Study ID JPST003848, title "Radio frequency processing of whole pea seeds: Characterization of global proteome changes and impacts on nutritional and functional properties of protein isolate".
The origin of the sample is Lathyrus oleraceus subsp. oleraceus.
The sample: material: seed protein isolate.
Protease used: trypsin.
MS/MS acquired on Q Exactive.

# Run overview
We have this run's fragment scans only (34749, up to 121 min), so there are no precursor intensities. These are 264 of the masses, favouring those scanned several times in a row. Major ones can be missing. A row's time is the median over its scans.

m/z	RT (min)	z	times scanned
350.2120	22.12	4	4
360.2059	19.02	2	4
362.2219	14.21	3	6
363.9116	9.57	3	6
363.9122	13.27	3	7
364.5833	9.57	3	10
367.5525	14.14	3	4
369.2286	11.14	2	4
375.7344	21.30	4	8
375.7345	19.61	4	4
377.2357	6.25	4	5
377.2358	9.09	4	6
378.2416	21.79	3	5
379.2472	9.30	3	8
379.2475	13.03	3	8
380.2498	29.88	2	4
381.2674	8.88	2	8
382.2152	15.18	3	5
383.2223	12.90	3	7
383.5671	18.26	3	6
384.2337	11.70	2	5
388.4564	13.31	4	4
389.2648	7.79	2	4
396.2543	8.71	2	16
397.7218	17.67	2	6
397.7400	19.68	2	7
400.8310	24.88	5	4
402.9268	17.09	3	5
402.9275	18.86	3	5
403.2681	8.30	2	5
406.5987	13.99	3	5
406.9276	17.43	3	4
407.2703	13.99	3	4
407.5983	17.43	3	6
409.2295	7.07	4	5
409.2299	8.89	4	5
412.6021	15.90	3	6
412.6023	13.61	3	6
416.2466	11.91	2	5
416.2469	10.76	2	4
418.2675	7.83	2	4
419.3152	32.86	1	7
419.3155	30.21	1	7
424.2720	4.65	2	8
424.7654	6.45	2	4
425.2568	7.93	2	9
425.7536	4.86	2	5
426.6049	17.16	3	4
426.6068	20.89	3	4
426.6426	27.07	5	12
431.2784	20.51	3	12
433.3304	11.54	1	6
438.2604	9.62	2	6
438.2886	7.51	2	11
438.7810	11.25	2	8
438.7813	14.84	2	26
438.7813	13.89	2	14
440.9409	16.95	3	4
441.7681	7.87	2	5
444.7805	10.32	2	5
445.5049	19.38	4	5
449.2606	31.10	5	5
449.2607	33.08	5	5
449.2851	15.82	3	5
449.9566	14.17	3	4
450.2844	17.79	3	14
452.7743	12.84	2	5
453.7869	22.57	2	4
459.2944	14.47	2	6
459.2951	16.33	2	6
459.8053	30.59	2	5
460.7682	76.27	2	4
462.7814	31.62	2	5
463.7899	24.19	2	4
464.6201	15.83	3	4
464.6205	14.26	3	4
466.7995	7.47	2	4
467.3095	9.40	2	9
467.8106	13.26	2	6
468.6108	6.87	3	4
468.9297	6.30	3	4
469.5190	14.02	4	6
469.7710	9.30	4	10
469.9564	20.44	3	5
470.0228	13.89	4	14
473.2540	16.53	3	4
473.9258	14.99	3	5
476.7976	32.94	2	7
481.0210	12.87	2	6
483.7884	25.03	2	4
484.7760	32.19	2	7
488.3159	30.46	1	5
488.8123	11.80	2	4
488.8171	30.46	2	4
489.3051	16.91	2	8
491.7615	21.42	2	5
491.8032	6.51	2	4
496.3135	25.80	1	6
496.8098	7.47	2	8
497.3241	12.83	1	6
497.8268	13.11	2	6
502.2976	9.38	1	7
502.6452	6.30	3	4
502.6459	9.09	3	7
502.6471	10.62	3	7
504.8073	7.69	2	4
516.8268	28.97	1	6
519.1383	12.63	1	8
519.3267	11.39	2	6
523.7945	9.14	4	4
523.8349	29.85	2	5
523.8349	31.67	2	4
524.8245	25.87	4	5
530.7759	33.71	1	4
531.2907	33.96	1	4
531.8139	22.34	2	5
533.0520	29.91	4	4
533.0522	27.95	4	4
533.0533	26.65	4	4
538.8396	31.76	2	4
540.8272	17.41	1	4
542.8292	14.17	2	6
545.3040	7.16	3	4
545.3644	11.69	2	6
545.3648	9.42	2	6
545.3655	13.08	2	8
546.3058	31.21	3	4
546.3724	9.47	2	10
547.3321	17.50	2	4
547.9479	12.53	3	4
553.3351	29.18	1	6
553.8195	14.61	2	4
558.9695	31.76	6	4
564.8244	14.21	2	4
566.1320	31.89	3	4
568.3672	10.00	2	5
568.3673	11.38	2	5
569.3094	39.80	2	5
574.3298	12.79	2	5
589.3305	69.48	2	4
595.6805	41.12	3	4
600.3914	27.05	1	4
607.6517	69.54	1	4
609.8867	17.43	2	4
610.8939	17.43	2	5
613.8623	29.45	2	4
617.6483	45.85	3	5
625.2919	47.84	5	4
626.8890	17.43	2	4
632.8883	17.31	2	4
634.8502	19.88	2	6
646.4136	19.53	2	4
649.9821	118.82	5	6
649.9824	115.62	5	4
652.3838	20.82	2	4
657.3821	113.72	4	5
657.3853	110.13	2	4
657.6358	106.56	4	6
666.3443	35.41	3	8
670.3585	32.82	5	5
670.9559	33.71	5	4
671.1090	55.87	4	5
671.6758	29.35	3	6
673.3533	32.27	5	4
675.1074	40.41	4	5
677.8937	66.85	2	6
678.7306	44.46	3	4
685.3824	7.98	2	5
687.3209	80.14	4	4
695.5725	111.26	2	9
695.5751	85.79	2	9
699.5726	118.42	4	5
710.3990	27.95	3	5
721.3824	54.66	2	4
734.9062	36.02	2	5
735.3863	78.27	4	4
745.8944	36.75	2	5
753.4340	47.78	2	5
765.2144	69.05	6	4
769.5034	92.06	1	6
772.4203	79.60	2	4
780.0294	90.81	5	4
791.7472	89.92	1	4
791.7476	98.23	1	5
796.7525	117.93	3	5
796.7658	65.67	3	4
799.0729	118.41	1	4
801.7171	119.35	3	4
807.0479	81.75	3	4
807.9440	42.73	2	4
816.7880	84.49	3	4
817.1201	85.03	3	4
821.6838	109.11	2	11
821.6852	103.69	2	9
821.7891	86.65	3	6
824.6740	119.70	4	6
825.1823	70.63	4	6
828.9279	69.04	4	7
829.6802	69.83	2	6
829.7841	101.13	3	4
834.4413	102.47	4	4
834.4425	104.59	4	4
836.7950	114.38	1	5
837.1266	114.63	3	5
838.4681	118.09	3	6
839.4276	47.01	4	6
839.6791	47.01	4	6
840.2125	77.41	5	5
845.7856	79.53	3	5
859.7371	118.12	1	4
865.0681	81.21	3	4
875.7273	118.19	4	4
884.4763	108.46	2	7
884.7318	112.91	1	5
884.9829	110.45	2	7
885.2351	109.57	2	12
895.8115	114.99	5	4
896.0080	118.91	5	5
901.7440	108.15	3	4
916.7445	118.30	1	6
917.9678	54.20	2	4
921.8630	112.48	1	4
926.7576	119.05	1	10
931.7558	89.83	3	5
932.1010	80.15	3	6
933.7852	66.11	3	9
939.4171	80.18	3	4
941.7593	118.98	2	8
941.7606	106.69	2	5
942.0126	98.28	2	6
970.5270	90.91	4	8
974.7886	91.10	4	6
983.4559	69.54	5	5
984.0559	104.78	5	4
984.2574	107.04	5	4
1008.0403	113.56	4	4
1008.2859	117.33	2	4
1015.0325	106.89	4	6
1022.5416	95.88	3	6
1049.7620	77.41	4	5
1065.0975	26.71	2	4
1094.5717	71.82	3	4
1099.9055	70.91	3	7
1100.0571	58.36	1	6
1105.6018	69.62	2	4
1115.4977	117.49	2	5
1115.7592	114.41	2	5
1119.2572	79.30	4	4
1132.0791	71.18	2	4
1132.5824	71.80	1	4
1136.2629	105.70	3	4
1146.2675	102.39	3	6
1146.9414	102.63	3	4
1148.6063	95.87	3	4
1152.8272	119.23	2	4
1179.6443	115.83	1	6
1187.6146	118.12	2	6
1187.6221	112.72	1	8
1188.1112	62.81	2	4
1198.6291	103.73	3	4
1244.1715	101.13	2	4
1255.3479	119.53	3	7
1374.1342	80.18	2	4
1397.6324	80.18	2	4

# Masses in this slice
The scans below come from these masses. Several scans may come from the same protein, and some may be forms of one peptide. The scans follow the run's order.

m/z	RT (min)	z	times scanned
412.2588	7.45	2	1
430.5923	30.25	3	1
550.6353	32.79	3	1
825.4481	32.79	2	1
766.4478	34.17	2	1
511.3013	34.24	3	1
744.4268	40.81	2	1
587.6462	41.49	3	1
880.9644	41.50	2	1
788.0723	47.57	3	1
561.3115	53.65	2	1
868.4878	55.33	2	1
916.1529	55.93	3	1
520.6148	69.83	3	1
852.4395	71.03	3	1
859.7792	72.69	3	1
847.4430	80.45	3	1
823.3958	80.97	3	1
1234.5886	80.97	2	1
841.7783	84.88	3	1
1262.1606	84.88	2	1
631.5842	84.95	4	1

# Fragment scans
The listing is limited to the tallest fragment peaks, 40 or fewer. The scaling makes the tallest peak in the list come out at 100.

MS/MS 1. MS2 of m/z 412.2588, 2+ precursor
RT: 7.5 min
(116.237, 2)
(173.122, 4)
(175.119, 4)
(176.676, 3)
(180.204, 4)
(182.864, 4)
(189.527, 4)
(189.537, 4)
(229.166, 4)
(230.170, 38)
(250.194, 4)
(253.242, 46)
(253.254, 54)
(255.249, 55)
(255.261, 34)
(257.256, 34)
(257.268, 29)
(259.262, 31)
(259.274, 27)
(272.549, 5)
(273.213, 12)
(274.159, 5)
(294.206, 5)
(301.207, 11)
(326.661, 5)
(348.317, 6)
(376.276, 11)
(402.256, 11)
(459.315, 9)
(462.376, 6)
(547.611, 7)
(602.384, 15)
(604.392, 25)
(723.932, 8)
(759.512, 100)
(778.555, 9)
Match: no peptide assigned

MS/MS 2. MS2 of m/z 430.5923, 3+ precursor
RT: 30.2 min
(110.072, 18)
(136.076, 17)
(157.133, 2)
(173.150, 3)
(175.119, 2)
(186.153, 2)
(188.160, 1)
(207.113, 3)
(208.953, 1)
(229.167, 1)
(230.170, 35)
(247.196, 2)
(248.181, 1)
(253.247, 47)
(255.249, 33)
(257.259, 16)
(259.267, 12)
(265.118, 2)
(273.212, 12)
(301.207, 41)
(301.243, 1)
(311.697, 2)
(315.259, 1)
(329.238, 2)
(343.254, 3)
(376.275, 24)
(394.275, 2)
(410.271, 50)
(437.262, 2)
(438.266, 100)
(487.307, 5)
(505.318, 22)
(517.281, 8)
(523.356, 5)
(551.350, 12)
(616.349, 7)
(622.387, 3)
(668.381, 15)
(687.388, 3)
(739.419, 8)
Match: (tmt)-AHLAYEK(tmt) - confident
From: 60S ribosomal protein L13a-4 (KIW84_060131, A0A9D4VYT0)
Peak assignments:
(110.072, 18) = Imm-H
(136.076, 17) = Imm-Y
(157.133, 2) = unknown
(173.150, 3) = unknown
(175.119, 2) = unknown
(186.153, 2) = unknown
(188.160, 1) = unknown
(207.113, 3) = unknown
(208.953, 1) = unknown
(229.167, 1) = unknown
(230.170, 35) = whole tag
(247.196, 2) = unknown
(248.181, 1) = unknown
(253.247, 47) = unknown
(255.249, 33) = unknown
(257.259, 16) = unknown
(259.267, 12) = unknown
(265.118, 2) = unknown
(273.212, 12) = a1
(301.207, 41) = b1
(301.243, 1) = unknown
(311.697, 2) = b4++
(315.259, 1) = unknown
(329.238, 2) = unknown
(343.254, 3) = unknown
(376.275, 24) = y1
(394.275, 2) = unknown
(410.271, 50) = a2
(437.262, 2) = unknown
(438.266, 100) = b2
(487.307, 5) = y2-H2O
(505.318, 22) = y2
(517.281, 8) = unknown
(523.356, 5) = a3
(551.350, 12) = b3
(616.349, 7) = unknown
(622.387, 3) = b4
(668.381, 15) = y3
(687.388, 3) = unknown
(739.419, 8) = y4

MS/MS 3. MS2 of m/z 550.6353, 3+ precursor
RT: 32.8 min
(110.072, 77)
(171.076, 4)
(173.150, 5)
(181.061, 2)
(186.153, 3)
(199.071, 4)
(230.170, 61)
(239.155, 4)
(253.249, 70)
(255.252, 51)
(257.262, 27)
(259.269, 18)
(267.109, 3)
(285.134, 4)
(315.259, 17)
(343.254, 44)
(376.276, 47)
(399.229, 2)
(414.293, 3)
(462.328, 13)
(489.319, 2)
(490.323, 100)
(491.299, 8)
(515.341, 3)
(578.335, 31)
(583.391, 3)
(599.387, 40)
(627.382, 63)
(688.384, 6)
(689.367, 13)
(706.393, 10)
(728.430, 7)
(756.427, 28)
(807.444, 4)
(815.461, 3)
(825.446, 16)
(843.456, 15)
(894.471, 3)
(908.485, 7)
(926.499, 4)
Match: (tmt)-IFHESTQSDK(tmt) - confident
From: formate--tetrahydrofolate ligase (KIW84_066450, A0A9D4WI23)
Peak assignments:
(110.072, 77) = Imm-H
(171.076, 4) = unknown
(173.150, 5) = unknown
(181.061, 2) = unknown
(186.153, 3) = unknown
(199.071, 4) = unknown
(230.170, 61) = whole tag
(239.155, 4) = unknown
(253.249, 70) = unknown
(255.252, 51) = unknown
(257.262, 27) = unknown
(259.269, 18) = unknown
(267.109, 3) = internal HE
(285.134, 4) = internal FH
(315.259, 17) = a1
(343.254, 44) = b1
(376.276, 47) = y1
(399.229, 2) = unknown
(414.293, 3) = unknown
(462.328, 13) = a2
(489.319, 2) = unknown
(490.323, 100) = b2
(491.299, 8) = y2
(515.341, 3) = unknown
(578.335, 31) = y3
(583.391, 3) = unknown
(599.387, 40) = a3
(627.382, 63) = b3
(688.384, 6) = y4-H2O
(689.367, 13) = y4-NH3
(706.393, 10) = y4
(728.430, 7) = a4
(756.427, 28) = b4
(807.444, 4) = y5
(815.461, 3) = a5
(825.446, 16) = b5-H2O
(843.456, 15) = b5
(894.471, 3) = y6
(908.485, 7) = unknown
(926.499, 4) = b6-H2O

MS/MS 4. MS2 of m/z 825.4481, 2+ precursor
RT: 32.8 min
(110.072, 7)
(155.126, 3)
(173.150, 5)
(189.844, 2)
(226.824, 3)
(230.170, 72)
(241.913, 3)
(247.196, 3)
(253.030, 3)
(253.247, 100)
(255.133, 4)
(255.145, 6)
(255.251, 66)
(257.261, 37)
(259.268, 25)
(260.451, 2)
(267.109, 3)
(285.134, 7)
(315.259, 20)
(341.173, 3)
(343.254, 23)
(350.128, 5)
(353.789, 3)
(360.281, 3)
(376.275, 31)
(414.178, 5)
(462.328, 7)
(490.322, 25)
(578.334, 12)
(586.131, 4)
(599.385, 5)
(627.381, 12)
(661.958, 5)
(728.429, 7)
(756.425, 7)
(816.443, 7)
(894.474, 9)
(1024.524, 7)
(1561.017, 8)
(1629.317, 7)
Same neutral mass as scan 3, in a different charge state and at about the same time. Shared peaks include scan 3's b1, b2, b3, b4, y1, y3 and y6.
Match: (tmt)-IFHESTQSDK(tmt) - confident
From: formate--tetrahydrofolate ligase (KIW84_066450, A0A9D4WI23)
Peak assignments:
(110.072, 7) = Imm-H
(155.126, 3) = unknown
(173.150, 5) = unknown
(189.844, 2) = unknown
(226.824, 3) = unknown
(230.170, 72) = whole tag
(241.913, 3) = unknown
(247.196, 3) = unknown
(253.030, 3) = unknown
(253.247, 100) = unknown
(255.133, 4) = unknown
(255.145, 6) = unknown
(255.251, 66) = unknown
(257.261, 37) = unknown
(259.268, 25) = unknown
(260.451, 2) = unknown
(267.109, 3) = unknown
(285.134, 7) = unknown
(315.259, 20) = a1
(341.173, 3) = unknown
(343.254, 23) = b1
(350.128, 5) = unknown
(353.789, 3) = unknown
(360.281, 3) = unknown
(376.275, 31) = y1
(414.178, 5) = internal FHE
(462.328, 7) = a2
(490.322, 25) = b2
(578.334, 12) = y3
(586.131, 4) = unknown
(599.385, 5) = a3
(627.381, 12) = b3
(661.958, 5) = unknown
(728.429, 7) = a4
(756.425, 7) = b4
(816.443, 7) = precursor-H2O++
(894.474, 9) = y6
(1024.524, 7) = unknown
(1561.017, 8) = unknown
(1629.317, 7) = unknown

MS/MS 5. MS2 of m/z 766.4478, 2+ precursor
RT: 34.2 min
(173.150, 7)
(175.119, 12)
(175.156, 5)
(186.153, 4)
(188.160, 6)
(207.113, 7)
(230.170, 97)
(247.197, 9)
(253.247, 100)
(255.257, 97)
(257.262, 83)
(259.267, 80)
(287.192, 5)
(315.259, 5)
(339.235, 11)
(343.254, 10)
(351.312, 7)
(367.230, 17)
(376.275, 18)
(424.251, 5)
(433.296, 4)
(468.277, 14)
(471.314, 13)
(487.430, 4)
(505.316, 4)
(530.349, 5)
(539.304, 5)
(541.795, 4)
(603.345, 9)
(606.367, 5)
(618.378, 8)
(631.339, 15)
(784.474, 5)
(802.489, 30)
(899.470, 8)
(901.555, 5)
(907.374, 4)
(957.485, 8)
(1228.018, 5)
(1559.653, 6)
Match: (tmt)-HTYVPVTEK(tmt) - confident
From: Aspartic proteinase (KIW84_030721, A0A9D4XQI1)
Peak assignments:
(173.150, 7) = unknown
(175.119, 12) = unknown
(175.156, 5) = unknown
(186.153, 4) = unknown
(188.160, 6) = unknown
(207.113, 7) = unknown
(230.170, 97) = whole tag
(247.197, 9) = unknown
(253.247, 100) = unknown
(255.257, 97) = unknown
(257.262, 83) = unknown
(259.267, 80) = unknown
(287.192, 5) = unknown
(315.259, 5) = unknown
(339.235, 11) = a1
(343.254, 10) = unknown
(351.312, 7) = unknown
(367.230, 17) = b1
(376.275, 18) = y1
(424.251, 5) = unknown
(433.296, 4) = unknown
(468.277, 14) = b2
(471.314, 13) = unknown
(487.430, 4) = unknown
(505.316, 4) = y2
(530.349, 5) = unknown
(539.304, 5) = unknown
(541.795, 4) = unknown
(603.345, 9) = a3
(606.367, 5) = y3
(618.378, 8) = unknown
(631.339, 15) = b3
(784.474, 5) = y5-H2O
(802.489, 30) = y5
(899.470, 8) = unknown
(901.555, 5) = y6
(907.374, 4) = unknown
(957.485, 8) = unknown
(1228.018, 5) = unknown
(1559.653, 6) = unknown

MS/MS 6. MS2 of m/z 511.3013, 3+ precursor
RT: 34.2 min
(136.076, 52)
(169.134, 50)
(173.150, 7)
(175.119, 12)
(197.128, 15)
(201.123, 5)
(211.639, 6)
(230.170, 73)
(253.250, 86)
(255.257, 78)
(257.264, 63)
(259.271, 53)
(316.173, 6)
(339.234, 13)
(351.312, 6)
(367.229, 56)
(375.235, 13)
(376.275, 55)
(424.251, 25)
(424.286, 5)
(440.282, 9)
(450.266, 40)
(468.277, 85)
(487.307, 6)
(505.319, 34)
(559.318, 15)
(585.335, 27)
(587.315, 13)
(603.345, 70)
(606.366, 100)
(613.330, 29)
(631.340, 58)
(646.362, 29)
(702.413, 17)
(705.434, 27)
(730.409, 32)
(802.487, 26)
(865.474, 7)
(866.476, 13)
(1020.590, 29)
The same neutral mass as scan 5, at another charge and at about the same time. Shared peaks include scan 5's b1, b2, b3, y1, y2, y3 and y5.
Match: (tmt)-HTYVPVTEK(tmt) - confident
From: Aspartic proteinase (KIW84_030721, A0A9D4XQI1)
Peak assignments:
(136.076, 52) = Imm-Y
(169.134, 50) = internal VP-CO
(173.150, 7) = unknown
(175.119, 12) = unknown
(197.128, 15) = internal VP
(201.123, 5) = internal VT
(211.639, 6) = unknown
(230.170, 73) = whole tag
(253.250, 86) = unknown
(255.257, 78) = unknown
(257.264, 63) = unknown
(259.271, 53) = unknown
(316.173, 6) = b3++
(339.234, 13) = a1
(351.312, 6) = unknown
(367.229, 56) = b1
(375.235, 13) = unknown
(376.275, 55) = y1
(424.251, 25) = unknown
(424.286, 5) = unknown
(440.282, 9) = a2
(450.266, 40) = b2-H2O
(468.277, 85) = b2
(487.307, 6) = y2-H2O
(505.319, 34) = y2
(559.318, 15) = unknown
(585.335, 27) = unknown
(587.315, 13) = unknown
(603.345, 70) = a3
(606.366, 100) = y3
(613.330, 29) = b3-H2O
(631.340, 58) = b3
(646.362, 29) = unknown
(702.413, 17) = a4
(705.434, 27) = y4
(730.409, 32) = b4
(802.487, 26) = y5
(865.474, 7) = unknown
(866.476, 13) = unknown
(1020.590, 29) = unknown

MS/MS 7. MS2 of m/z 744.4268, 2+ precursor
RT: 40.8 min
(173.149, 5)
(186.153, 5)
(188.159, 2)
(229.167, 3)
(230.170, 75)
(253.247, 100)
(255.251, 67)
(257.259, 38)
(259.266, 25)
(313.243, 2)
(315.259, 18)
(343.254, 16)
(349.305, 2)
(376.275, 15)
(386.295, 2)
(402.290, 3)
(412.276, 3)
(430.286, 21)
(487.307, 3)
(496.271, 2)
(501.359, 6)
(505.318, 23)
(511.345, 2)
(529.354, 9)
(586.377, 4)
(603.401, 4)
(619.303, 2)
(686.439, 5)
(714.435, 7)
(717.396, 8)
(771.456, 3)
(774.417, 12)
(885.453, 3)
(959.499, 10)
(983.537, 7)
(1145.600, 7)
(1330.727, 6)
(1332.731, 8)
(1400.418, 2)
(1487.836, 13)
Match: (tmt)-ISVGQGPDEK(tmt) - confident
From: formate--tetrahydrofolate ligase (KIW84_066450, A0A9D4WI23)
Peak assignments:
(173.149, 5) = unknown
(186.153, 5) = unknown
(188.159, 2) = unknown
(229.167, 3) = unknown
(230.170, 75) = whole tag
(253.247, 100) = unknown
(255.251, 67) = unknown
(257.259, 38) = unknown
(259.266, 25) = unknown
(313.243, 2) = unknown
(315.259, 18) = a1
(343.254, 16) = b1
(349.305, 2) = unknown
(376.275, 15) = y1
(386.295, 2) = unknown
(402.290, 3) = a2
(412.276, 3) = b2-H2O
(430.286, 21) = b2
(487.307, 3) = y2-H2O
(496.271, 2) = unknown
(501.359, 6) = a3
(505.318, 23) = y2
(511.345, 2) = b3-H2O
(529.354, 9) = b3
(586.377, 4) = b4
(603.401, 4) = unknown
(619.303, 2) = unknown
(686.439, 5) = a5
(714.435, 7) = b5
(717.396, 8) = y4
(771.456, 3) = b6
(774.417, 12) = y5
(885.453, 3) = y6-NH3
(959.499, 10) = y7
(983.537, 7) = b8
(1145.600, 7) = y9
(1330.727, 6) = unknown
(1332.731, 8) = unknown
(1400.418, 2) = unknown
(1487.836, 13) = unknown

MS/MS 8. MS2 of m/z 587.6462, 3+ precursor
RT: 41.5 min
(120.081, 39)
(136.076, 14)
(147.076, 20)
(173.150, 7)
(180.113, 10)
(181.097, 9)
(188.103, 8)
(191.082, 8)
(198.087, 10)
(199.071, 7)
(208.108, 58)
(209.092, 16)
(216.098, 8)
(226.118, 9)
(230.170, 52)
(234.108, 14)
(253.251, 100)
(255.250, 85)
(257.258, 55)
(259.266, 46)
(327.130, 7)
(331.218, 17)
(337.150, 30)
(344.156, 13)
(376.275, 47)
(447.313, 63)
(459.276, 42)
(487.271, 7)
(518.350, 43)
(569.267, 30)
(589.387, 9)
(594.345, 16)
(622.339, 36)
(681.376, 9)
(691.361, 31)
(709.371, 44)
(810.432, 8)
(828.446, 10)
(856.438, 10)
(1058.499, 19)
Match: (tmt)-TQYSFSDNAAAK(tmt) - confident
From: formate--tetrahydrofolate ligase (KIW84_066450, A0A9D4WI23)
Peak assignments:
(120.081, 39) = Imm-F
(136.076, 14) = Imm-Y
(147.076, 20) = unknown
(173.150, 7) = unknown
(180.113, 10) = unknown
(181.097, 9) = unknown
(188.103, 8) = unknown
(191.082, 8) = unknown
(198.087, 10) = unknown
(199.071, 7) = unknown
(208.108, 58) = unknown
(209.092, 16) = unknown
(216.098, 8) = unknown
(226.118, 9) = unknown
(230.170, 52) = whole tag
(234.108, 14) = unknown
(253.251, 100) = unknown
(255.250, 85) = unknown
(257.258, 55) = unknown
(259.266, 46) = unknown
(327.130, 7) = unknown
(331.218, 17) = b1
(337.150, 30) = unknown
(344.156, 13) = unknown
(376.275, 47) = y1
(447.313, 63) = y2
(459.276, 42) = b2
(487.271, 7) = unknown
(518.350, 43) = y3
(569.267, 30) = unknown
(589.387, 9) = y4
(594.345, 16) = a3
(622.339, 36) = b3
(681.376, 9) = a4
(691.361, 31) = b4-H2O
(709.371, 44) = b4
(810.432, 8) = unknown
(828.446, 10) = a5
(856.438, 10) = b5
(1058.499, 19) = b7

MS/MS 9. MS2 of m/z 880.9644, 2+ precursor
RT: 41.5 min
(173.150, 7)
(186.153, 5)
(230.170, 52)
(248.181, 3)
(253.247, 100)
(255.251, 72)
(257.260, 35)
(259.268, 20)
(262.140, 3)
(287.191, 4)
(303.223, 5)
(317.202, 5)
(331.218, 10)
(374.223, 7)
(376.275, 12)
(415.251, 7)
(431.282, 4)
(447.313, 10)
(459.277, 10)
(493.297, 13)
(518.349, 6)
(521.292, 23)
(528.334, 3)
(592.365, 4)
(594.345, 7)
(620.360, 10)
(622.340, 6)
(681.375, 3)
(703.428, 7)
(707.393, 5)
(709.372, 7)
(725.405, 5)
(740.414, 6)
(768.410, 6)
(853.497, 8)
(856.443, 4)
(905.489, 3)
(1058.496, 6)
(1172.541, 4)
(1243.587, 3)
Same neutral mass as scan 8, at another charge and at about the same time. Recurring here: scan 8's b2, b3, b4, b5, b7, y1, y2 and y3.
Match: (tmt)-TQYSFSDNAAAK(tmt) - confident
From: formate--tetrahydrofolate ligase (KIW84_066450, A0A9D4WI23)
Peak assignments:
(173.150, 7) = unknown
(186.153, 5) = unknown
(230.170, 52) = whole tag
(248.181, 3) = unknown
(253.247, 100) = unknown
(255.251, 72) = unknown
(257.260, 35) = unknown
(259.268, 20) = unknown
(262.140, 3) = unknown
(287.191, 4) = unknown
(303.223, 5) = a1
(317.202, 5) = unknown
(331.218, 10) = b1
(374.223, 7) = unknown
(376.275, 12) = y1
(415.251, 7) = unknown
(431.282, 4) = a2
(447.313, 10) = y2
(459.277, 10) = b2
(493.297, 13) = unknown
(518.349, 6) = y3
(521.292, 23) = unknown
(528.334, 3) = unknown
(592.365, 4) = unknown
(594.345, 7) = a3
(620.360, 10) = unknown
(622.340, 6) = b3
(681.375, 3) = a4
(703.428, 7) = y5
(707.393, 5) = unknown
(709.372, 7) = b4
(725.405, 5) = unknown
(740.414, 6) = unknown
(768.410, 6) = unknown
(853.497, 8) = unknown
(856.443, 4) = b5
(905.489, 3) = y7
(1058.496, 6) = b7
(1172.541, 4) = b8
(1243.587, 3) = b9

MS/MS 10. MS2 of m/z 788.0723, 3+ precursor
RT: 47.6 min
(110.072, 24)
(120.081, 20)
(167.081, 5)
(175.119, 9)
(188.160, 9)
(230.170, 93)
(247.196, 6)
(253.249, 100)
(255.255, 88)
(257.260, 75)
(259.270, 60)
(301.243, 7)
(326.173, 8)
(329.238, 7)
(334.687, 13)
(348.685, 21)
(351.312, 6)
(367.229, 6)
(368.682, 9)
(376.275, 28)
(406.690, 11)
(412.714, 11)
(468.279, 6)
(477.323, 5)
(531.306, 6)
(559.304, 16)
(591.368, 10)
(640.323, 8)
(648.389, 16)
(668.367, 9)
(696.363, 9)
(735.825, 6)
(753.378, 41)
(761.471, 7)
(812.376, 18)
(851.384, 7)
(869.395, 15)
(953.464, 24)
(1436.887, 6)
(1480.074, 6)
Match: (tmt)-TGGNHGAEFDGTDLIGNTK(tmt) - confident
From: Vesicle trafficking between the ER and Golgi (KIW84_072415, A0A9D4VLP3)
Peak assignments:
(110.072, 24) = Imm-H
(120.081, 20) = Imm-F
(167.081, 5) = unknown
(175.119, 9) = unknown
(188.160, 9) = unknown
(230.170, 93) = whole tag
(247.196, 6) = unknown
(253.249, 100) = unknown
(255.255, 88) = unknown
(257.260, 75) = unknown
(259.270, 60) = unknown
(301.243, 7) = unknown
(326.173, 8) = unknown
(329.238, 7) = unknown
(334.687, 13) = unknown
(348.685, 21) = b5++
(351.312, 6) = unknown
(367.229, 6) = unknown
(368.682, 9) = b6-NH3++
(376.275, 28) = y1
(406.690, 11) = unknown
(412.714, 11) = b7++
(468.279, 6) = unknown
(477.323, 5) = y2
(531.306, 6) = a4
(559.304, 16) = b4
(591.368, 10) = y3
(640.323, 8) = unknown
(648.389, 16) = y4
(668.367, 9) = a5
(696.363, 9) = b5
(735.825, 6) = b13-H2O++
(753.378, 41) = b6
(761.471, 7) = y5
(812.376, 18) = unknown
(851.384, 7) = unknown
(869.395, 15) = unknown
(953.464, 24) = b8
(1436.887, 6) = unknown
(1480.074, 6) = unknown

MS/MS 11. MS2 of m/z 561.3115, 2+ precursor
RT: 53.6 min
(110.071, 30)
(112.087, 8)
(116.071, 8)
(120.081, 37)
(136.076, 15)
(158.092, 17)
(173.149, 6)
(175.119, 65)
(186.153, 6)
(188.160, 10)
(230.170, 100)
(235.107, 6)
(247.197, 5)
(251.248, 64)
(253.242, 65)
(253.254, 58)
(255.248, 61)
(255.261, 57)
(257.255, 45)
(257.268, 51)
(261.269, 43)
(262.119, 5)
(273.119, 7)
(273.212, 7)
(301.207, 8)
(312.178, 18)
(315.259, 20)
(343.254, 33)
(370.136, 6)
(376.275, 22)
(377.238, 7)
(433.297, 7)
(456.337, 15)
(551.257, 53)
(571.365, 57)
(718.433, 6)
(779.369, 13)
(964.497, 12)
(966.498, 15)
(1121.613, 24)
Match: (tmt)-LLDFNDR - fairly confident
From: Isocitrate lyase (KIW84_036284, A0A9D4Y552)
Peak assignments:
(110.071, 30) = unknown
(112.087, 8) = Imm-R-NH3
(116.071, 8) = unknown
(120.081, 37) = Imm-F
(136.076, 15) = unknown
(158.092, 17) = y1-NH3
(173.149, 6) = unknown
(175.119, 65) = y1
(186.153, 6) = unknown
(188.160, 10) = unknown
(230.170, 100) = whole tag
(235.107, 6) = unknown
(247.197, 5) = unknown
(251.248, 64) = unknown
(253.242, 65) = unknown
(253.254, 58) = unknown
(255.248, 61) = unknown
(255.261, 57) = unknown
(257.255, 45) = unknown
(257.268, 51) = unknown
(261.269, 43) = unknown
(262.119, 5) = unknown
(273.119, 7) = y2-NH3
(273.212, 7) = unknown
(301.207, 8) = unknown
(312.178, 18) = unknown
(315.259, 20) = a1
(343.254, 33) = b1
(370.136, 6) = unknown
(376.275, 22) = unknown
(377.238, 7) = unknown
(433.297, 7) = unknown
(456.337, 15) = b2
(551.257, 53) = y4
(571.365, 57) = b3
(718.433, 6) = b4
(779.369, 13) = y6
(964.497, 12) = unknown
(966.498, 15) = unknown
(1121.613, 24) = precursor

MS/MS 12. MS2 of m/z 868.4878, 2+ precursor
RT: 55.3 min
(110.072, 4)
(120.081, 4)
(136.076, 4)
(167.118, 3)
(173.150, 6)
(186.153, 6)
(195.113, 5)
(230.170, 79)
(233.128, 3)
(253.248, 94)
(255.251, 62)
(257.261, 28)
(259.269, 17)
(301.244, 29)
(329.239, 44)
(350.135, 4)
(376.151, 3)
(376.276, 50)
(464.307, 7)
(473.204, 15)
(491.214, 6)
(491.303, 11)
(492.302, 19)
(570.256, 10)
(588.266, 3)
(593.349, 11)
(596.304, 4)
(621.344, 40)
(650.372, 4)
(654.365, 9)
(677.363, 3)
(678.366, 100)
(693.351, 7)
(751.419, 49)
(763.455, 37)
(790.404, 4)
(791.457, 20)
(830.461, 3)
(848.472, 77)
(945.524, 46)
Match: (tmt)-VYEGIPPPYDK(tmt) - confident
From: 60S ribosomal protein L13a-4 (KIW84_060131, A0A9D4VYT0)
Peak assignments:
(110.072, 4) = unknown
(120.081, 4) = unknown
(136.076, 4) = Imm-Y
(167.118, 3) = internal PP-CO
(173.150, 6) = unknown
(186.153, 6) = unknown
(195.113, 5) = internal PP
(230.170, 79) = whole tag
(233.128, 3) = unknown
(253.248, 94) = unknown
(255.251, 62) = unknown
(257.261, 28) = unknown
(259.269, 17) = unknown
(301.244, 29) = a1
(329.239, 44) = b1
(350.135, 4) = internal YEG
(376.151, 3) = internal PYD
(376.276, 50) = y1
(464.307, 7) = a2
(473.204, 15) = internal PPYD
(491.214, 6) = unknown
(491.303, 11) = y2
(492.302, 19) = b2
(570.256, 10) = internal PPPYD
(588.266, 3) = unknown
(593.349, 11) = a3
(596.304, 4) = unknown
(621.344, 40) = b3
(650.372, 4) = a4
(654.365, 9) = y3
(677.363, 3) = unknown
(678.366, 100) = b4
(693.351, 7) = unknown
(751.419, 49) = y4
(763.455, 37) = a5
(790.404, 4) = unknown
(791.457, 20) = b5
(830.461, 3) = y5-H2O
(848.472, 77) = y5
(945.524, 46) = y6

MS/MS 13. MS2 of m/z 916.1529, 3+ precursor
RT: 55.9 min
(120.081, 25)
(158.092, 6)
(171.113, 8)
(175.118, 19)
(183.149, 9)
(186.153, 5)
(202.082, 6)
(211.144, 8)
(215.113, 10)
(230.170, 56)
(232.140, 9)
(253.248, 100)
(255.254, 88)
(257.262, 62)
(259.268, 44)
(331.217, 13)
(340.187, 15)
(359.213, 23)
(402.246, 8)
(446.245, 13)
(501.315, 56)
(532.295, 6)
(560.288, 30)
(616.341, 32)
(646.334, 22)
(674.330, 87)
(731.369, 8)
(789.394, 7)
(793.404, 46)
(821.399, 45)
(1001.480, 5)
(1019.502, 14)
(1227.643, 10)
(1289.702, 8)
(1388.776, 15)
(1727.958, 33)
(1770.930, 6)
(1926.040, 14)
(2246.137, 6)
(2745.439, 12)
Match: (tmt)-ESNNFPTPLEVSNK(tmt)DDVAVGR - confident
From: aspartate-semialdehyde dehydrogenase (KIW84_070154, A0A9D4VFF3)
Peak assignments:
(120.081, 25) = Imm-F
(158.092, 6) = y1-NH3
(171.113, 8) = internal VA
(175.118, 19) = y1
(183.149, 9) = internal PL-CO
(186.153, 5) = unknown
(202.082, 6) = internal SN
(211.144, 8) = internal PL
(215.113, 10) = y2-NH3
(230.170, 56) = whole tag
(232.140, 9) = y2
(253.248, 100) = unknown
(255.254, 88) = unknown
(257.262, 62) = unknown
(259.268, 44) = unknown
(331.217, 13) = a1
(340.187, 15) = internal PLE
(359.213, 23) = b1
(402.246, 8) = y4
(446.245, 13) = b2
(501.315, 56) = y5
(532.295, 6) = a3
(560.288, 30) = b3
(616.341, 32) = y6
(646.334, 22) = a4
(674.330, 87) = b4
(731.369, 8) = y7
(789.394, 7) = unknown
(793.404, 46) = a5
(821.399, 45) = b5
(1001.480, 5) = unknown
(1019.502, 14) = b7
(1227.643, 10) = unknown
(1289.702, 8) = y10
(1388.776, 15) = y11
(1727.958, 33) = y14
(1770.930, 6) = unknown
(1926.040, 14) = y16
(2246.137, 6) = b16
(2745.439, 12) = unknown

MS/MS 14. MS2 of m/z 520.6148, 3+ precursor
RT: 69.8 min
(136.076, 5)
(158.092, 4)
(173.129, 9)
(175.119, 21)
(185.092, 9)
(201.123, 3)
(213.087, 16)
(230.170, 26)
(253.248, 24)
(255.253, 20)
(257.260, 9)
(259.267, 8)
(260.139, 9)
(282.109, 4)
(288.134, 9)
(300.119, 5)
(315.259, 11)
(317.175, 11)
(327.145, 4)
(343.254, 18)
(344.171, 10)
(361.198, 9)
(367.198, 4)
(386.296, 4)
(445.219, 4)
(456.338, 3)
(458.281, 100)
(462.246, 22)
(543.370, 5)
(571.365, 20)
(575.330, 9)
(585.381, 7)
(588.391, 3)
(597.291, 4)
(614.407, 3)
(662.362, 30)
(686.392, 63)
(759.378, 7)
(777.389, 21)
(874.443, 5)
Match: (tmt)-LDIDPDSITWR - confident
From: formate--tetrahydrofolate ligase (KIW84_066450, A0A9D4WI23)
Peak assignments:
(136.076, 5) = unknown
(158.092, 4) = y1-NH3
(173.129, 9) = internal SI-CO
(175.119, 21) = y1
(185.092, 9) = internal DP-CO
(201.123, 3) = internal SI
(213.087, 16) = internal DP
(230.170, 26) = whole tag
(253.248, 24) = unknown
(255.253, 20) = unknown
(257.260, 9) = unknown
(259.267, 8) = unknown
(260.139, 9) = internal TW-CO
(282.109, 4) = internal PDS-H2O
(288.134, 9) = internal TW
(300.119, 5) = internal PDS
(315.259, 11) = a1
(317.175, 11) = unknown
(327.145, 4) = unknown
(343.254, 18) = b1
(344.171, 10) = y2-NH3
(361.198, 9) = y2
(367.198, 4) = unknown
(386.296, 4) = unknown
(445.219, 4) = y3-NH3
(456.338, 3) = unknown
(458.281, 100) = b2
(462.246, 22) = y3
(543.370, 5) = a3
(571.365, 20) = b3
(575.330, 9) = y4
(585.381, 7) = unknown
(588.391, 3) = unknown
(597.291, 4) = unknown
(614.407, 3) = unknown
(662.362, 30) = y5
(686.392, 63) = b4
(759.378, 7) = y6-H2O
(777.389, 21) = y6
(874.443, 5) = y7

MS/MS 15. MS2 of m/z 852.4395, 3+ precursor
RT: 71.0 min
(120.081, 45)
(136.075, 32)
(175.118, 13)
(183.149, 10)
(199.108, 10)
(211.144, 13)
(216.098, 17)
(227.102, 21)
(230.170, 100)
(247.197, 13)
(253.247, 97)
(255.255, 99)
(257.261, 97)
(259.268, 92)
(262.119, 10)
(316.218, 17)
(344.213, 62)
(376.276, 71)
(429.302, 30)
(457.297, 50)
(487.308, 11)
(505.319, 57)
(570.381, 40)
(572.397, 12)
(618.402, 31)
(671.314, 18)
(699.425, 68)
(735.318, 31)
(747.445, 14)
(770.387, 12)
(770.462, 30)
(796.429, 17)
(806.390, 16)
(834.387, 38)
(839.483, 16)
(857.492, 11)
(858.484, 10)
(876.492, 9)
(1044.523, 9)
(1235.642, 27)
Match: (tmt)-M(ox)DENVPLVIPEVNPEAM(ox)AGIR - tentative
From: aspartate-semialdehyde dehydrogenase (KIW84_070154, A0A9D4VFF3), if the peptide is right
Peak assignments:
(120.081, 45) = unknown
(136.075, 32) = unknown
(175.118, 13) = y1
(183.149, 10) = unknown
(199.108, 10) = unknown
(211.144, 13) = unknown
(216.098, 17) = unknown
(227.102, 21) = unknown
(230.170, 100) = whole tag
(247.197, 13) = unknown
(253.247, 97) = unknown
(255.255, 99) = unknown
(257.261, 97) = unknown
(259.268, 92) = unknown
(262.119, 10) = unknown
(316.218, 17) = unknown
(344.213, 62) = unknown
(376.276, 71) = unknown
(429.302, 30) = unknown
(457.297, 50) = unknown
(487.308, 11) = unknown
(505.319, 57) = unknown
(570.381, 40) = unknown
(572.397, 12) = unknown
(618.402, 31) = unknown
(671.314, 18) = unknown
(699.425, 68) = unknown
(735.318, 31) = b4
(747.445, 14) = unknown
(770.387, 12) = b5-CH4SO
(770.462, 30) = unknown
(796.429, 17) = y8-CH4SO
(806.390, 16) = a5
(834.387, 38) = b5
(839.483, 16) = unknown
(857.492, 11) = unknown
(858.484, 10) = unknown
(876.492, 9) = unknown
(1044.523, 9) = b7
(1235.642, 27) = y12-CH4SO

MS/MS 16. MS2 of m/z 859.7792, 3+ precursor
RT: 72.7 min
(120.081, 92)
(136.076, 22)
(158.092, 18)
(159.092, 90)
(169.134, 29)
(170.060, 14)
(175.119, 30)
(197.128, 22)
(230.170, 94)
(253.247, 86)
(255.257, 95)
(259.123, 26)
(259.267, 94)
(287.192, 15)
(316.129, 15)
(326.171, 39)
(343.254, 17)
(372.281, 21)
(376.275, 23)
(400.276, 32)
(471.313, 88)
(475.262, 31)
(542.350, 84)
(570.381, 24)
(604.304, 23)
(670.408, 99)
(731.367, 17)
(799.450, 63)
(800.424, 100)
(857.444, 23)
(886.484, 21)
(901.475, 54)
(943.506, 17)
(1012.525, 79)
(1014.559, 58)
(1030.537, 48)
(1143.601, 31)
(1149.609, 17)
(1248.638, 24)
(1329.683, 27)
Match: (tmt)-GIAAQESGSFAWEITPVEVSGGR - confident
From: Aspartate transaminase aat1 (KIW84_020062, A0A9D4Y404)
Peak assignments:
(120.081, 92) = Imm-F
(136.076, 22) = unknown
(158.092, 18) = y1-NH3
(159.092, 90) = Imm-W
(169.134, 29) = internal PV-CO
(170.060, 14) = unknown
(175.119, 30) = y1
(197.128, 22) = internal PV
(230.170, 94) = whole tag
(253.247, 86) = unknown
(255.257, 95) = unknown
(259.123, 26) = unknown
(259.267, 94) = unknown
(287.192, 15) = b1
(316.129, 15) = internal WE
(326.171, 39) = internal PVE
(343.254, 17) = unknown
(372.281, 21) = a2
(376.275, 23) = unknown
(400.276, 32) = b2
(471.313, 88) = b3
(475.262, 31) = y5
(542.350, 84) = b4
(570.381, 24) = unknown
(604.304, 23) = y6
(670.408, 99) = b5
(731.367, 17) = unknown
(799.450, 63) = b6
(800.424, 100) = y8
(857.444, 23) = unknown
(886.484, 21) = b7
(901.475, 54) = y9
(943.506, 17) = b8
(1012.525, 79) = b9-H2O
(1014.559, 58) = y10
(1030.537, 48) = b9
(1143.601, 31) = y11
(1149.609, 17) = unknown
(1248.638, 24) = b11
(1329.683, 27) = y12

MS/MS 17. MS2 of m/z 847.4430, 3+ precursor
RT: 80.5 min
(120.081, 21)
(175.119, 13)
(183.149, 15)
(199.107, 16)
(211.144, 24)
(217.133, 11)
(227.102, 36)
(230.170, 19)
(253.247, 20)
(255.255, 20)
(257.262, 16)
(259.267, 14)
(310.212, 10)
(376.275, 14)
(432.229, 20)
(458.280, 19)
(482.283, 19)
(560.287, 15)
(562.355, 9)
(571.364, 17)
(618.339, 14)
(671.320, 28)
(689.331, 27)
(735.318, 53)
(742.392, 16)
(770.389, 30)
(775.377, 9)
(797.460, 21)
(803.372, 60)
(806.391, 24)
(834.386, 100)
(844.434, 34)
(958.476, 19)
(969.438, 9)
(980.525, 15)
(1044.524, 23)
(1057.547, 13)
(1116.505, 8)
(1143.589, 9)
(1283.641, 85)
Match: (tmt)-M(ox)DENVPLVIPEVNPEAMAGIR as its M+1 isotope - confident
From: aspartate-semialdehyde dehydrogenase (KIW84_070154, A0A9D4VFF3)
Peak assignments:
(120.081, 21) = unknown
(175.119, 13) = y1
(183.149, 15) = unknown
(199.107, 16) = unknown
(211.144, 24) = unknown
(217.133, 11) = unknown
(227.102, 36) = unknown
(230.170, 19) = whole tag
(253.247, 20) = unknown
(255.255, 20) = unknown
(257.262, 16) = unknown
(259.267, 14) = unknown
(310.212, 10) = internal VPL
(376.275, 14) = unknown
(432.229, 20) = unknown
(458.280, 19) = unknown
(482.283, 19) = unknown
(560.287, 15) = unknown
(562.355, 9) = unknown
(571.364, 17) = unknown
(618.339, 14) = y6
(671.320, 28) = b4-CH4SO
(689.331, 27) = unknown
(735.318, 53) = b4
(742.392, 16) = unknown
(770.389, 30) = b5-CH4SO
(775.377, 9) = unknown
(797.460, 21) = unknown
(803.372, 60) = unknown
(806.391, 24) = a5
(834.386, 100) = b5
(844.434, 34) = y8
(958.476, 19) = y9
(969.438, 9) = unknown
(980.525, 15) = b7-CH4SO
(1044.524, 23) = b7
(1057.547, 13) = y10
(1116.505, 8) = unknown
(1143.589, 9) = b8
(1283.641, 85) = y12

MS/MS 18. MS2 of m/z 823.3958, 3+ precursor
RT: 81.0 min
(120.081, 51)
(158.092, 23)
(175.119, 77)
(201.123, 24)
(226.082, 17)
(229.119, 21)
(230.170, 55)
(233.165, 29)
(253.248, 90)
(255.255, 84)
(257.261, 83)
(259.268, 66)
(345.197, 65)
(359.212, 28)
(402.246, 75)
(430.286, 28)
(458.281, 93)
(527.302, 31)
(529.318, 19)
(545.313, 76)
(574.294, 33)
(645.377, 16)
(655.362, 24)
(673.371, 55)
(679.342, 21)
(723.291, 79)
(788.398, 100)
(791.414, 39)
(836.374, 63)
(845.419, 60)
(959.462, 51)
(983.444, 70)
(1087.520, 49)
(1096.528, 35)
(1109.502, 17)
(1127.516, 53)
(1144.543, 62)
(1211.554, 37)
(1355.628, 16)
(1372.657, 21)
Match: [+229.1629]-DLSQDGNQGLDIFIC[+45.9877]GDQVR - fairly confident
From: aspartate-semialdehyde dehydrogenase (KIW84_070154, A0A9D4VFF3)
Peak assignments:
(120.081, 51) = Imm-F
(158.092, 23) = y1-NH3
(175.119, 77) = y1
(201.123, 24) = internal LS
(226.082, 17) = unknown
(229.119, 21) = internal LD
(230.170, 55) = whole tag
(233.165, 29) = unknown
(253.248, 90) = unknown
(255.255, 84) = unknown
(257.261, 83) = unknown
(259.268, 66) = unknown
(345.197, 65) = b1
(359.212, 28) = unknown
(402.246, 75) = y3
(430.286, 28) = a2
(458.281, 93) = b2
(527.302, 31) = b3-H2O
(529.318, 19) = unknown
(545.313, 76) = b3
(574.294, 33) = y5
(645.377, 16) = a4
(655.362, 24) = b4-H2O
(673.371, 55) = b4
(679.342, 21) = unknown
(723.291, 79) = y6
(788.398, 100) = b5
(791.414, 39) = unknown
(836.374, 63) = y7
(845.419, 60) = b6
(959.462, 51) = b7
(983.444, 70) = y8
(1087.520, 49) = b8
(1096.528, 35) = y9
(1109.502, 17) = unknown
(1127.516, 53) = b9-NH3
(1144.543, 62) = b9
(1211.554, 37) = y10
(1355.628, 16) = b11-NH3
(1372.657, 21) = b11

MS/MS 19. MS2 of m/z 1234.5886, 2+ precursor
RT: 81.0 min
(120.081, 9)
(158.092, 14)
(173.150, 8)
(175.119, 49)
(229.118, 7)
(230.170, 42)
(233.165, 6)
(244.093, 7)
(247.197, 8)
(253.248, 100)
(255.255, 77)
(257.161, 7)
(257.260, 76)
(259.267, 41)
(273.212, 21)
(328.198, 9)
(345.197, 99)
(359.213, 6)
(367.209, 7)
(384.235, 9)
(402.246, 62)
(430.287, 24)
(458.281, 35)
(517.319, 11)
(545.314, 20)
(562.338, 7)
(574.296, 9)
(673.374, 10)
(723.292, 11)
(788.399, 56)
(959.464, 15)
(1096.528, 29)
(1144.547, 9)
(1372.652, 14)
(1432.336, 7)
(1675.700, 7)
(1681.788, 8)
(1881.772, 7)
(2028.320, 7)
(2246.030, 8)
Same neutral mass as scan 18, in a different charge state and at about the same time. Recurring here: that scan's b7, b9, b11, y1, y3, y5, y6 and y9.
Match: [+229.1629]-DLSQDGNQGLDIFIC[+45.9877]GDQVR - fairly confident
From: aspartate-semialdehyde dehydrogenase (KIW84_070154, A0A9D4VFF3)
Peak assignments:
(120.081, 9) = Imm-F
(158.092, 14) = y1-NH3
(173.150, 8) = unknown
(175.119, 49) = y1
(229.118, 7) = internal LD
(230.170, 42) = whole tag
(233.165, 6) = unknown
(244.093, 7) = internal QD
(247.197, 8) = unknown
(253.248, 100) = unknown
(255.255, 77) = unknown
(257.161, 7) = y2-NH3
(257.260, 76) = unknown
(259.267, 41) = unknown
(273.212, 21) = unknown
(328.198, 9) = unknown
(345.197, 99) = b1
(359.213, 6) = unknown
(367.209, 7) = unknown
(384.235, 9) = y3-H2O
(402.246, 62) = y3
(430.287, 24) = a2
(458.281, 35) = b2
(517.319, 11) = a3
(545.314, 20) = b3
(562.338, 7) = unknown
(574.296, 9) = y5
(673.374, 10) = b4
(723.292, 11) = y6
(788.399, 56) = b5
(959.464, 15) = b7
(1096.528, 29) = y9
(1144.547, 9) = b9
(1372.652, 14) = b11
(1432.336, 7) = unknown
(1675.700, 7) = unknown
(1681.788, 8) = unknown
(1881.772, 7) = unknown
(2028.320, 7) = unknown
(2246.030, 8) = unknown

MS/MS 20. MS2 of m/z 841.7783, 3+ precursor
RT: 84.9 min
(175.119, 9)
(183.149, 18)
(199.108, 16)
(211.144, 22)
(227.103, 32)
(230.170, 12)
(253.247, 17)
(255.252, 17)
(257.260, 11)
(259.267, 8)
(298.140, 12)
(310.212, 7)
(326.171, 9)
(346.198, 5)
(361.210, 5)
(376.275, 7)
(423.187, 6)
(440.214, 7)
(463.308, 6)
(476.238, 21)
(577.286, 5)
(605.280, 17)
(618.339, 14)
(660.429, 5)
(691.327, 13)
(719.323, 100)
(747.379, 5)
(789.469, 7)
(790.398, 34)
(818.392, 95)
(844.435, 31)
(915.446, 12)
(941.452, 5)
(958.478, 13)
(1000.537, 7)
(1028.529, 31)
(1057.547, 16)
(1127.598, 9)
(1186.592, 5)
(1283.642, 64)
Match: (tmt)-MDENVPLVIPEVNPEAMAGIR - confident
From: aspartate-semialdehyde dehydrogenase (KIW84_070154, A0A9D4VFF3)
Peak assignments:
(175.119, 9) = y1
(183.149, 18) = internal PL-CO
(199.108, 16) = internal PE-CO
(211.144, 22) = internal PL
(227.103, 32) = internal PE
(230.170, 12) = whole tag
(253.247, 17) = unknown
(255.252, 17) = unknown
(257.260, 11) = unknown
(259.267, 8) = unknown
(298.140, 12) = internal PEA
(310.212, 7) = internal VPL
(326.171, 9) = internal PEV
(346.198, 5) = unknown
(361.210, 5) = b1
(376.275, 7) = unknown
(423.187, 6) = unknown
(440.214, 7) = internal ENVP
(463.308, 6) = unknown
(476.238, 21) = b2
(577.286, 5) = a3
(605.280, 17) = b3
(618.339, 14) = y6
(660.429, 5) = unknown
(691.327, 13) = a4
(719.323, 100) = b4
(747.379, 5) = y7
(789.469, 7) = unknown
(790.398, 34) = a5
(818.392, 95) = b5
(844.435, 31) = y8
(915.446, 12) = b6
(941.452, 5) = y9-NH3
(958.478, 13) = y9
(1000.537, 7) = a7
(1028.529, 31) = b7
(1057.547, 16) = y10
(1127.598, 9) = b8
(1186.592, 5) = y11
(1283.642, 64) = y12

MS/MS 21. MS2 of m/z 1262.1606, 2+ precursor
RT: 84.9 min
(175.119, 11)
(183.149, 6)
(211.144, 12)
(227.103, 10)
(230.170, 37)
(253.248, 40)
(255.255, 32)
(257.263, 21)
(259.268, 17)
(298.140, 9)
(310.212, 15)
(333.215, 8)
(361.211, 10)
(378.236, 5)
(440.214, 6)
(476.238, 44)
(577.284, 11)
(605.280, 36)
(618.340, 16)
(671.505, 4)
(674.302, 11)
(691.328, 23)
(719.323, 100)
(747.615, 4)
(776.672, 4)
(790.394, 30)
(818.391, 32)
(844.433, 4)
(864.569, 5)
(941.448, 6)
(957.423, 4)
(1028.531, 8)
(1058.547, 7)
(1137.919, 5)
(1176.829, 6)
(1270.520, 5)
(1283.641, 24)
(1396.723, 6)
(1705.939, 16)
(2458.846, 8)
Same neutral mass as scan 20, in a different charge state and at about the same time. Shared peaks include that scan's b3, b4, b5, b7, y1, y6, y8 and y12.
Match: (tmt)-MDENVPLVIPEVNPEAMAGIR - confident
From: aspartate-semialdehyde dehydrogenase (KIW84_070154, A0A9D4VFF3)
Peak assignments:
(175.119, 11) = y1
(183.149, 6) = internal PL-CO
(211.144, 12) = internal PL
(227.103, 10) = internal PE
(230.170, 37) = whole tag
(253.248, 40) = unknown
(255.255, 32) = unknown
(257.263, 21) = unknown
(259.268, 17) = unknown
(298.140, 9) = internal PEA
(310.212, 15) = internal VPL
(333.215, 8) = a1
(361.211, 10) = b1
(378.236, 5) = unknown
(440.214, 6) = internal ENVP
(476.238, 44) = b2
(577.284, 11) = a3
(605.280, 36) = b3
(618.340, 16) = y6
(671.505, 4) = unknown
(674.302, 11) = unknown
(691.328, 23) = a4
(719.323, 100) = b4
(747.615, 4) = unknown
(776.672, 4) = unknown
(790.394, 30) = a5
(818.391, 32) = b5
(844.433, 4) = y8
(864.569, 5) = unknown
(941.448, 6) = y9-NH3
(957.423, 4) = unknown
(1028.531, 8) = b7
(1058.547, 7) = unknown
(1137.919, 5) = unknown
(1176.829, 6) = unknown
(1270.520, 5) = unknown
(1283.641, 24) = y12
(1396.723, 6) = y13
(1705.939, 16) = y16
(2458.846, 8) = unknown

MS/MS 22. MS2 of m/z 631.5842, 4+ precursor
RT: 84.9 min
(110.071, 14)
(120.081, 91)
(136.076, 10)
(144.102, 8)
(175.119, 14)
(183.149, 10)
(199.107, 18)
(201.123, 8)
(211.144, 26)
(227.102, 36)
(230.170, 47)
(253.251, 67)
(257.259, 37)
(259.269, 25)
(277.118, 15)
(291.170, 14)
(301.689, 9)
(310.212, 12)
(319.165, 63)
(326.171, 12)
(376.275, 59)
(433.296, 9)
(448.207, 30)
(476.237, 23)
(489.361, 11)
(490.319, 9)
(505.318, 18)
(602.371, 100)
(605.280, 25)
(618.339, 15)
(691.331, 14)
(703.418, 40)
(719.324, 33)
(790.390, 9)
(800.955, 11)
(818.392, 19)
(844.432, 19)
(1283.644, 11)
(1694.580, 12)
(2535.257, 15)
The same neutral mass as scan 21, in a different charge state and at about the same time. The peaks in common include scan 21's b2, b3, b4, b5, y1, y6, y8 and y12.
Match: (tmt)-MDENVPLVIPEVNPEAMAGIR - fairly confident
From: aspartate-semialdehyde dehydrogenase (KIW84_070154, A0A9D4VFF3)
Peak assignments:
(110.071, 14) = unknown
(120.081, 91) = unknown
(136.076, 10) = unknown
(144.102, 8) = unknown
(175.119, 14) = y1
(183.149, 10) = unknown
(199.107, 18) = unknown
(201.123, 8) = unknown
(211.144, 26) = unknown
(227.102, 36) = unknown
(230.170, 47) = whole tag
(253.251, 67) = unknown
(257.259, 37) = unknown
(259.269, 25) = unknown
(277.118, 15) = unknown
(291.170, 14) = unknown
(301.689, 9) = unknown
(310.212, 12) = unknown
(319.165, 63) = unknown
(326.171, 12) = unknown
(376.275, 59) = unknown
(433.296, 9) = unknown
(448.207, 30) = unknown
(476.237, 23) = b2
(489.361, 11) = unknown
(490.319, 9) = unknown
(505.318, 18) = unknown
(602.371, 100) = unknown
(605.280, 25) = b3
(618.339, 15) = y6
(691.331, 14) = a4
(703.418, 40) = unknown
(719.324, 33) = b4
(790.390, 9) = unknown
(800.955, 11) = unknown
(818.392, 19) = b5
(844.432, 19) = y8
(1283.644, 11) = y12
(1694.580, 12) = unknown
(2535.257, 15) = unknown

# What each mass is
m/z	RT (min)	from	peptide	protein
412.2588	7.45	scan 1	no label	-
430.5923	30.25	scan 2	(tmt)-AHLAYEK(tmt)	60S ribosomal protein L13a-4 (A0A9D4VYT0)
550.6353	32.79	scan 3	(tmt)-IFHESTQSDK(tmt)	formate--tetrahydrofolate ligase (A0A9D4WI23)
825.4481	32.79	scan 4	(tmt)-IFHESTQSDK(tmt)	formate--tetrahydrofolate ligase (A0A9D4WI23)
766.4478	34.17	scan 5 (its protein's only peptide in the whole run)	(tmt)-HTYVPVTEK(tmt)	Aspartic proteinase (A0A9D4XQI1) (rests on one peptide)
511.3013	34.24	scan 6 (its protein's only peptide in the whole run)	(tmt)-HTYVPVTEK(tmt)	Aspartic proteinase (A0A9D4XQI1) (rests on one peptide)
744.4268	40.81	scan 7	(tmt)-ISVGQGPDEK(tmt)	formate--tetrahydrofolate ligase (A0A9D4WI23)
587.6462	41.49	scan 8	(tmt)-TQYSFSDNAAAK(tmt)	formate--tetrahydrofolate ligase (A0A9D4WI23)
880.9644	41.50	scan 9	(tmt)-TQYSFSDNAAAK(tmt)	formate--tetrahydrofolate ligase (A0A9D4WI23)
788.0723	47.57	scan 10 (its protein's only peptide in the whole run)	(tmt)-TGGNHGAEFDGTDLIGNTK(tmt)	Vesicle trafficking between the ER and Golgi (A0A9D4VLP3) (rests on one peptide)
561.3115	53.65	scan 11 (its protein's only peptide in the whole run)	(tmt)-LLDFNDR	Isocitrate lyase (A0A9D4Y552) (rests on one peptide)
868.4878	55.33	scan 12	(tmt)-VYEGIPPPYDK(tmt)	60S ribosomal protein L13a-4 (A0A9D4VYT0)
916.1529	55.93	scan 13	(tmt)-ESNNFPTPLEVSNK(tmt)DDVAVGR	aspartate-semialdehyde dehydrogenase (A0A9D4VFF3)
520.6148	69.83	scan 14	(tmt)-LDIDPDSITWR	formate--tetrahydrofolate ligase (A0A9D4WI23)
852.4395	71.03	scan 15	(tmt)-M(ox)DENVPLVIPEVNPEAM(ox)AGIR (uncertain)	aspartate-semialdehyde dehydrogenase (A0A9D4VFF3), if the peptide is right
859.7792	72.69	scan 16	(tmt)-GIAAQESGSFAWEITPVEVSGGR	Aspartate transaminase aat1 (A0A9D4Y404)
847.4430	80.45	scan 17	(tmt)-M(ox)DENVPLVIPEVNPEAMAGIR as its M+1 isotope	aspartate-semialdehyde dehydrogenase (A0A9D4VFF3)
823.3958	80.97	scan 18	[+229.1629]-DLSQDGNQGLDIFIC[+45.9877]GDQVR	aspartate-semialdehyde dehydrogenase (A0A9D4VFF3)
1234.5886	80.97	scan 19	[+229.1629]-DLSQDGNQGLDIFIC[+45.9877]GDQVR	aspartate-semialdehyde dehydrogenase (A0A9D4VFF3)
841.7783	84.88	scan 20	(tmt)-MDENVPLVIPEVNPEAMAGIR	aspartate-semialdehyde dehydrogenase (A0A9D4VFF3)
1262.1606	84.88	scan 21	(tmt)-MDENVPLVIPEVNPEAMAGIR	aspartate-semialdehyde dehydrogenase (A0A9D4VFF3)
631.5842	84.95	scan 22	(tmt)-MDENVPLVIPEVNPEAMAGIR	aspartate-semialdehyde dehydrogenase (A0A9D4VFF3)

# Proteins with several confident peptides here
- Scans 2 and 12: 2 peptides of 60S ribosomal protein L13a-4 (KIW84_060131, A0A9D4VYT0). These scans cover residues 109-119 and 169-175 of its 206 residues.
- Scans 3, 4, 7, 8, 9 and 14: 4 peptides of formate--tetrahydrofolate ligase (KIW84_066450, A0A9D4WI23). These scans cover residues 223-232, 281-291, 304-313 and 627-638 of its 695 residues.
- Scans 13, 17, 18, 19, 20, 21 and 22: 3 peptides of aspartate-semialdehyde dehydrogenase (KIW84_070154, A0A9D4VFF3). These scans cover residues 138-158, 319-339 and 343-362 of its 377 residues. Scan 15 may belong here too.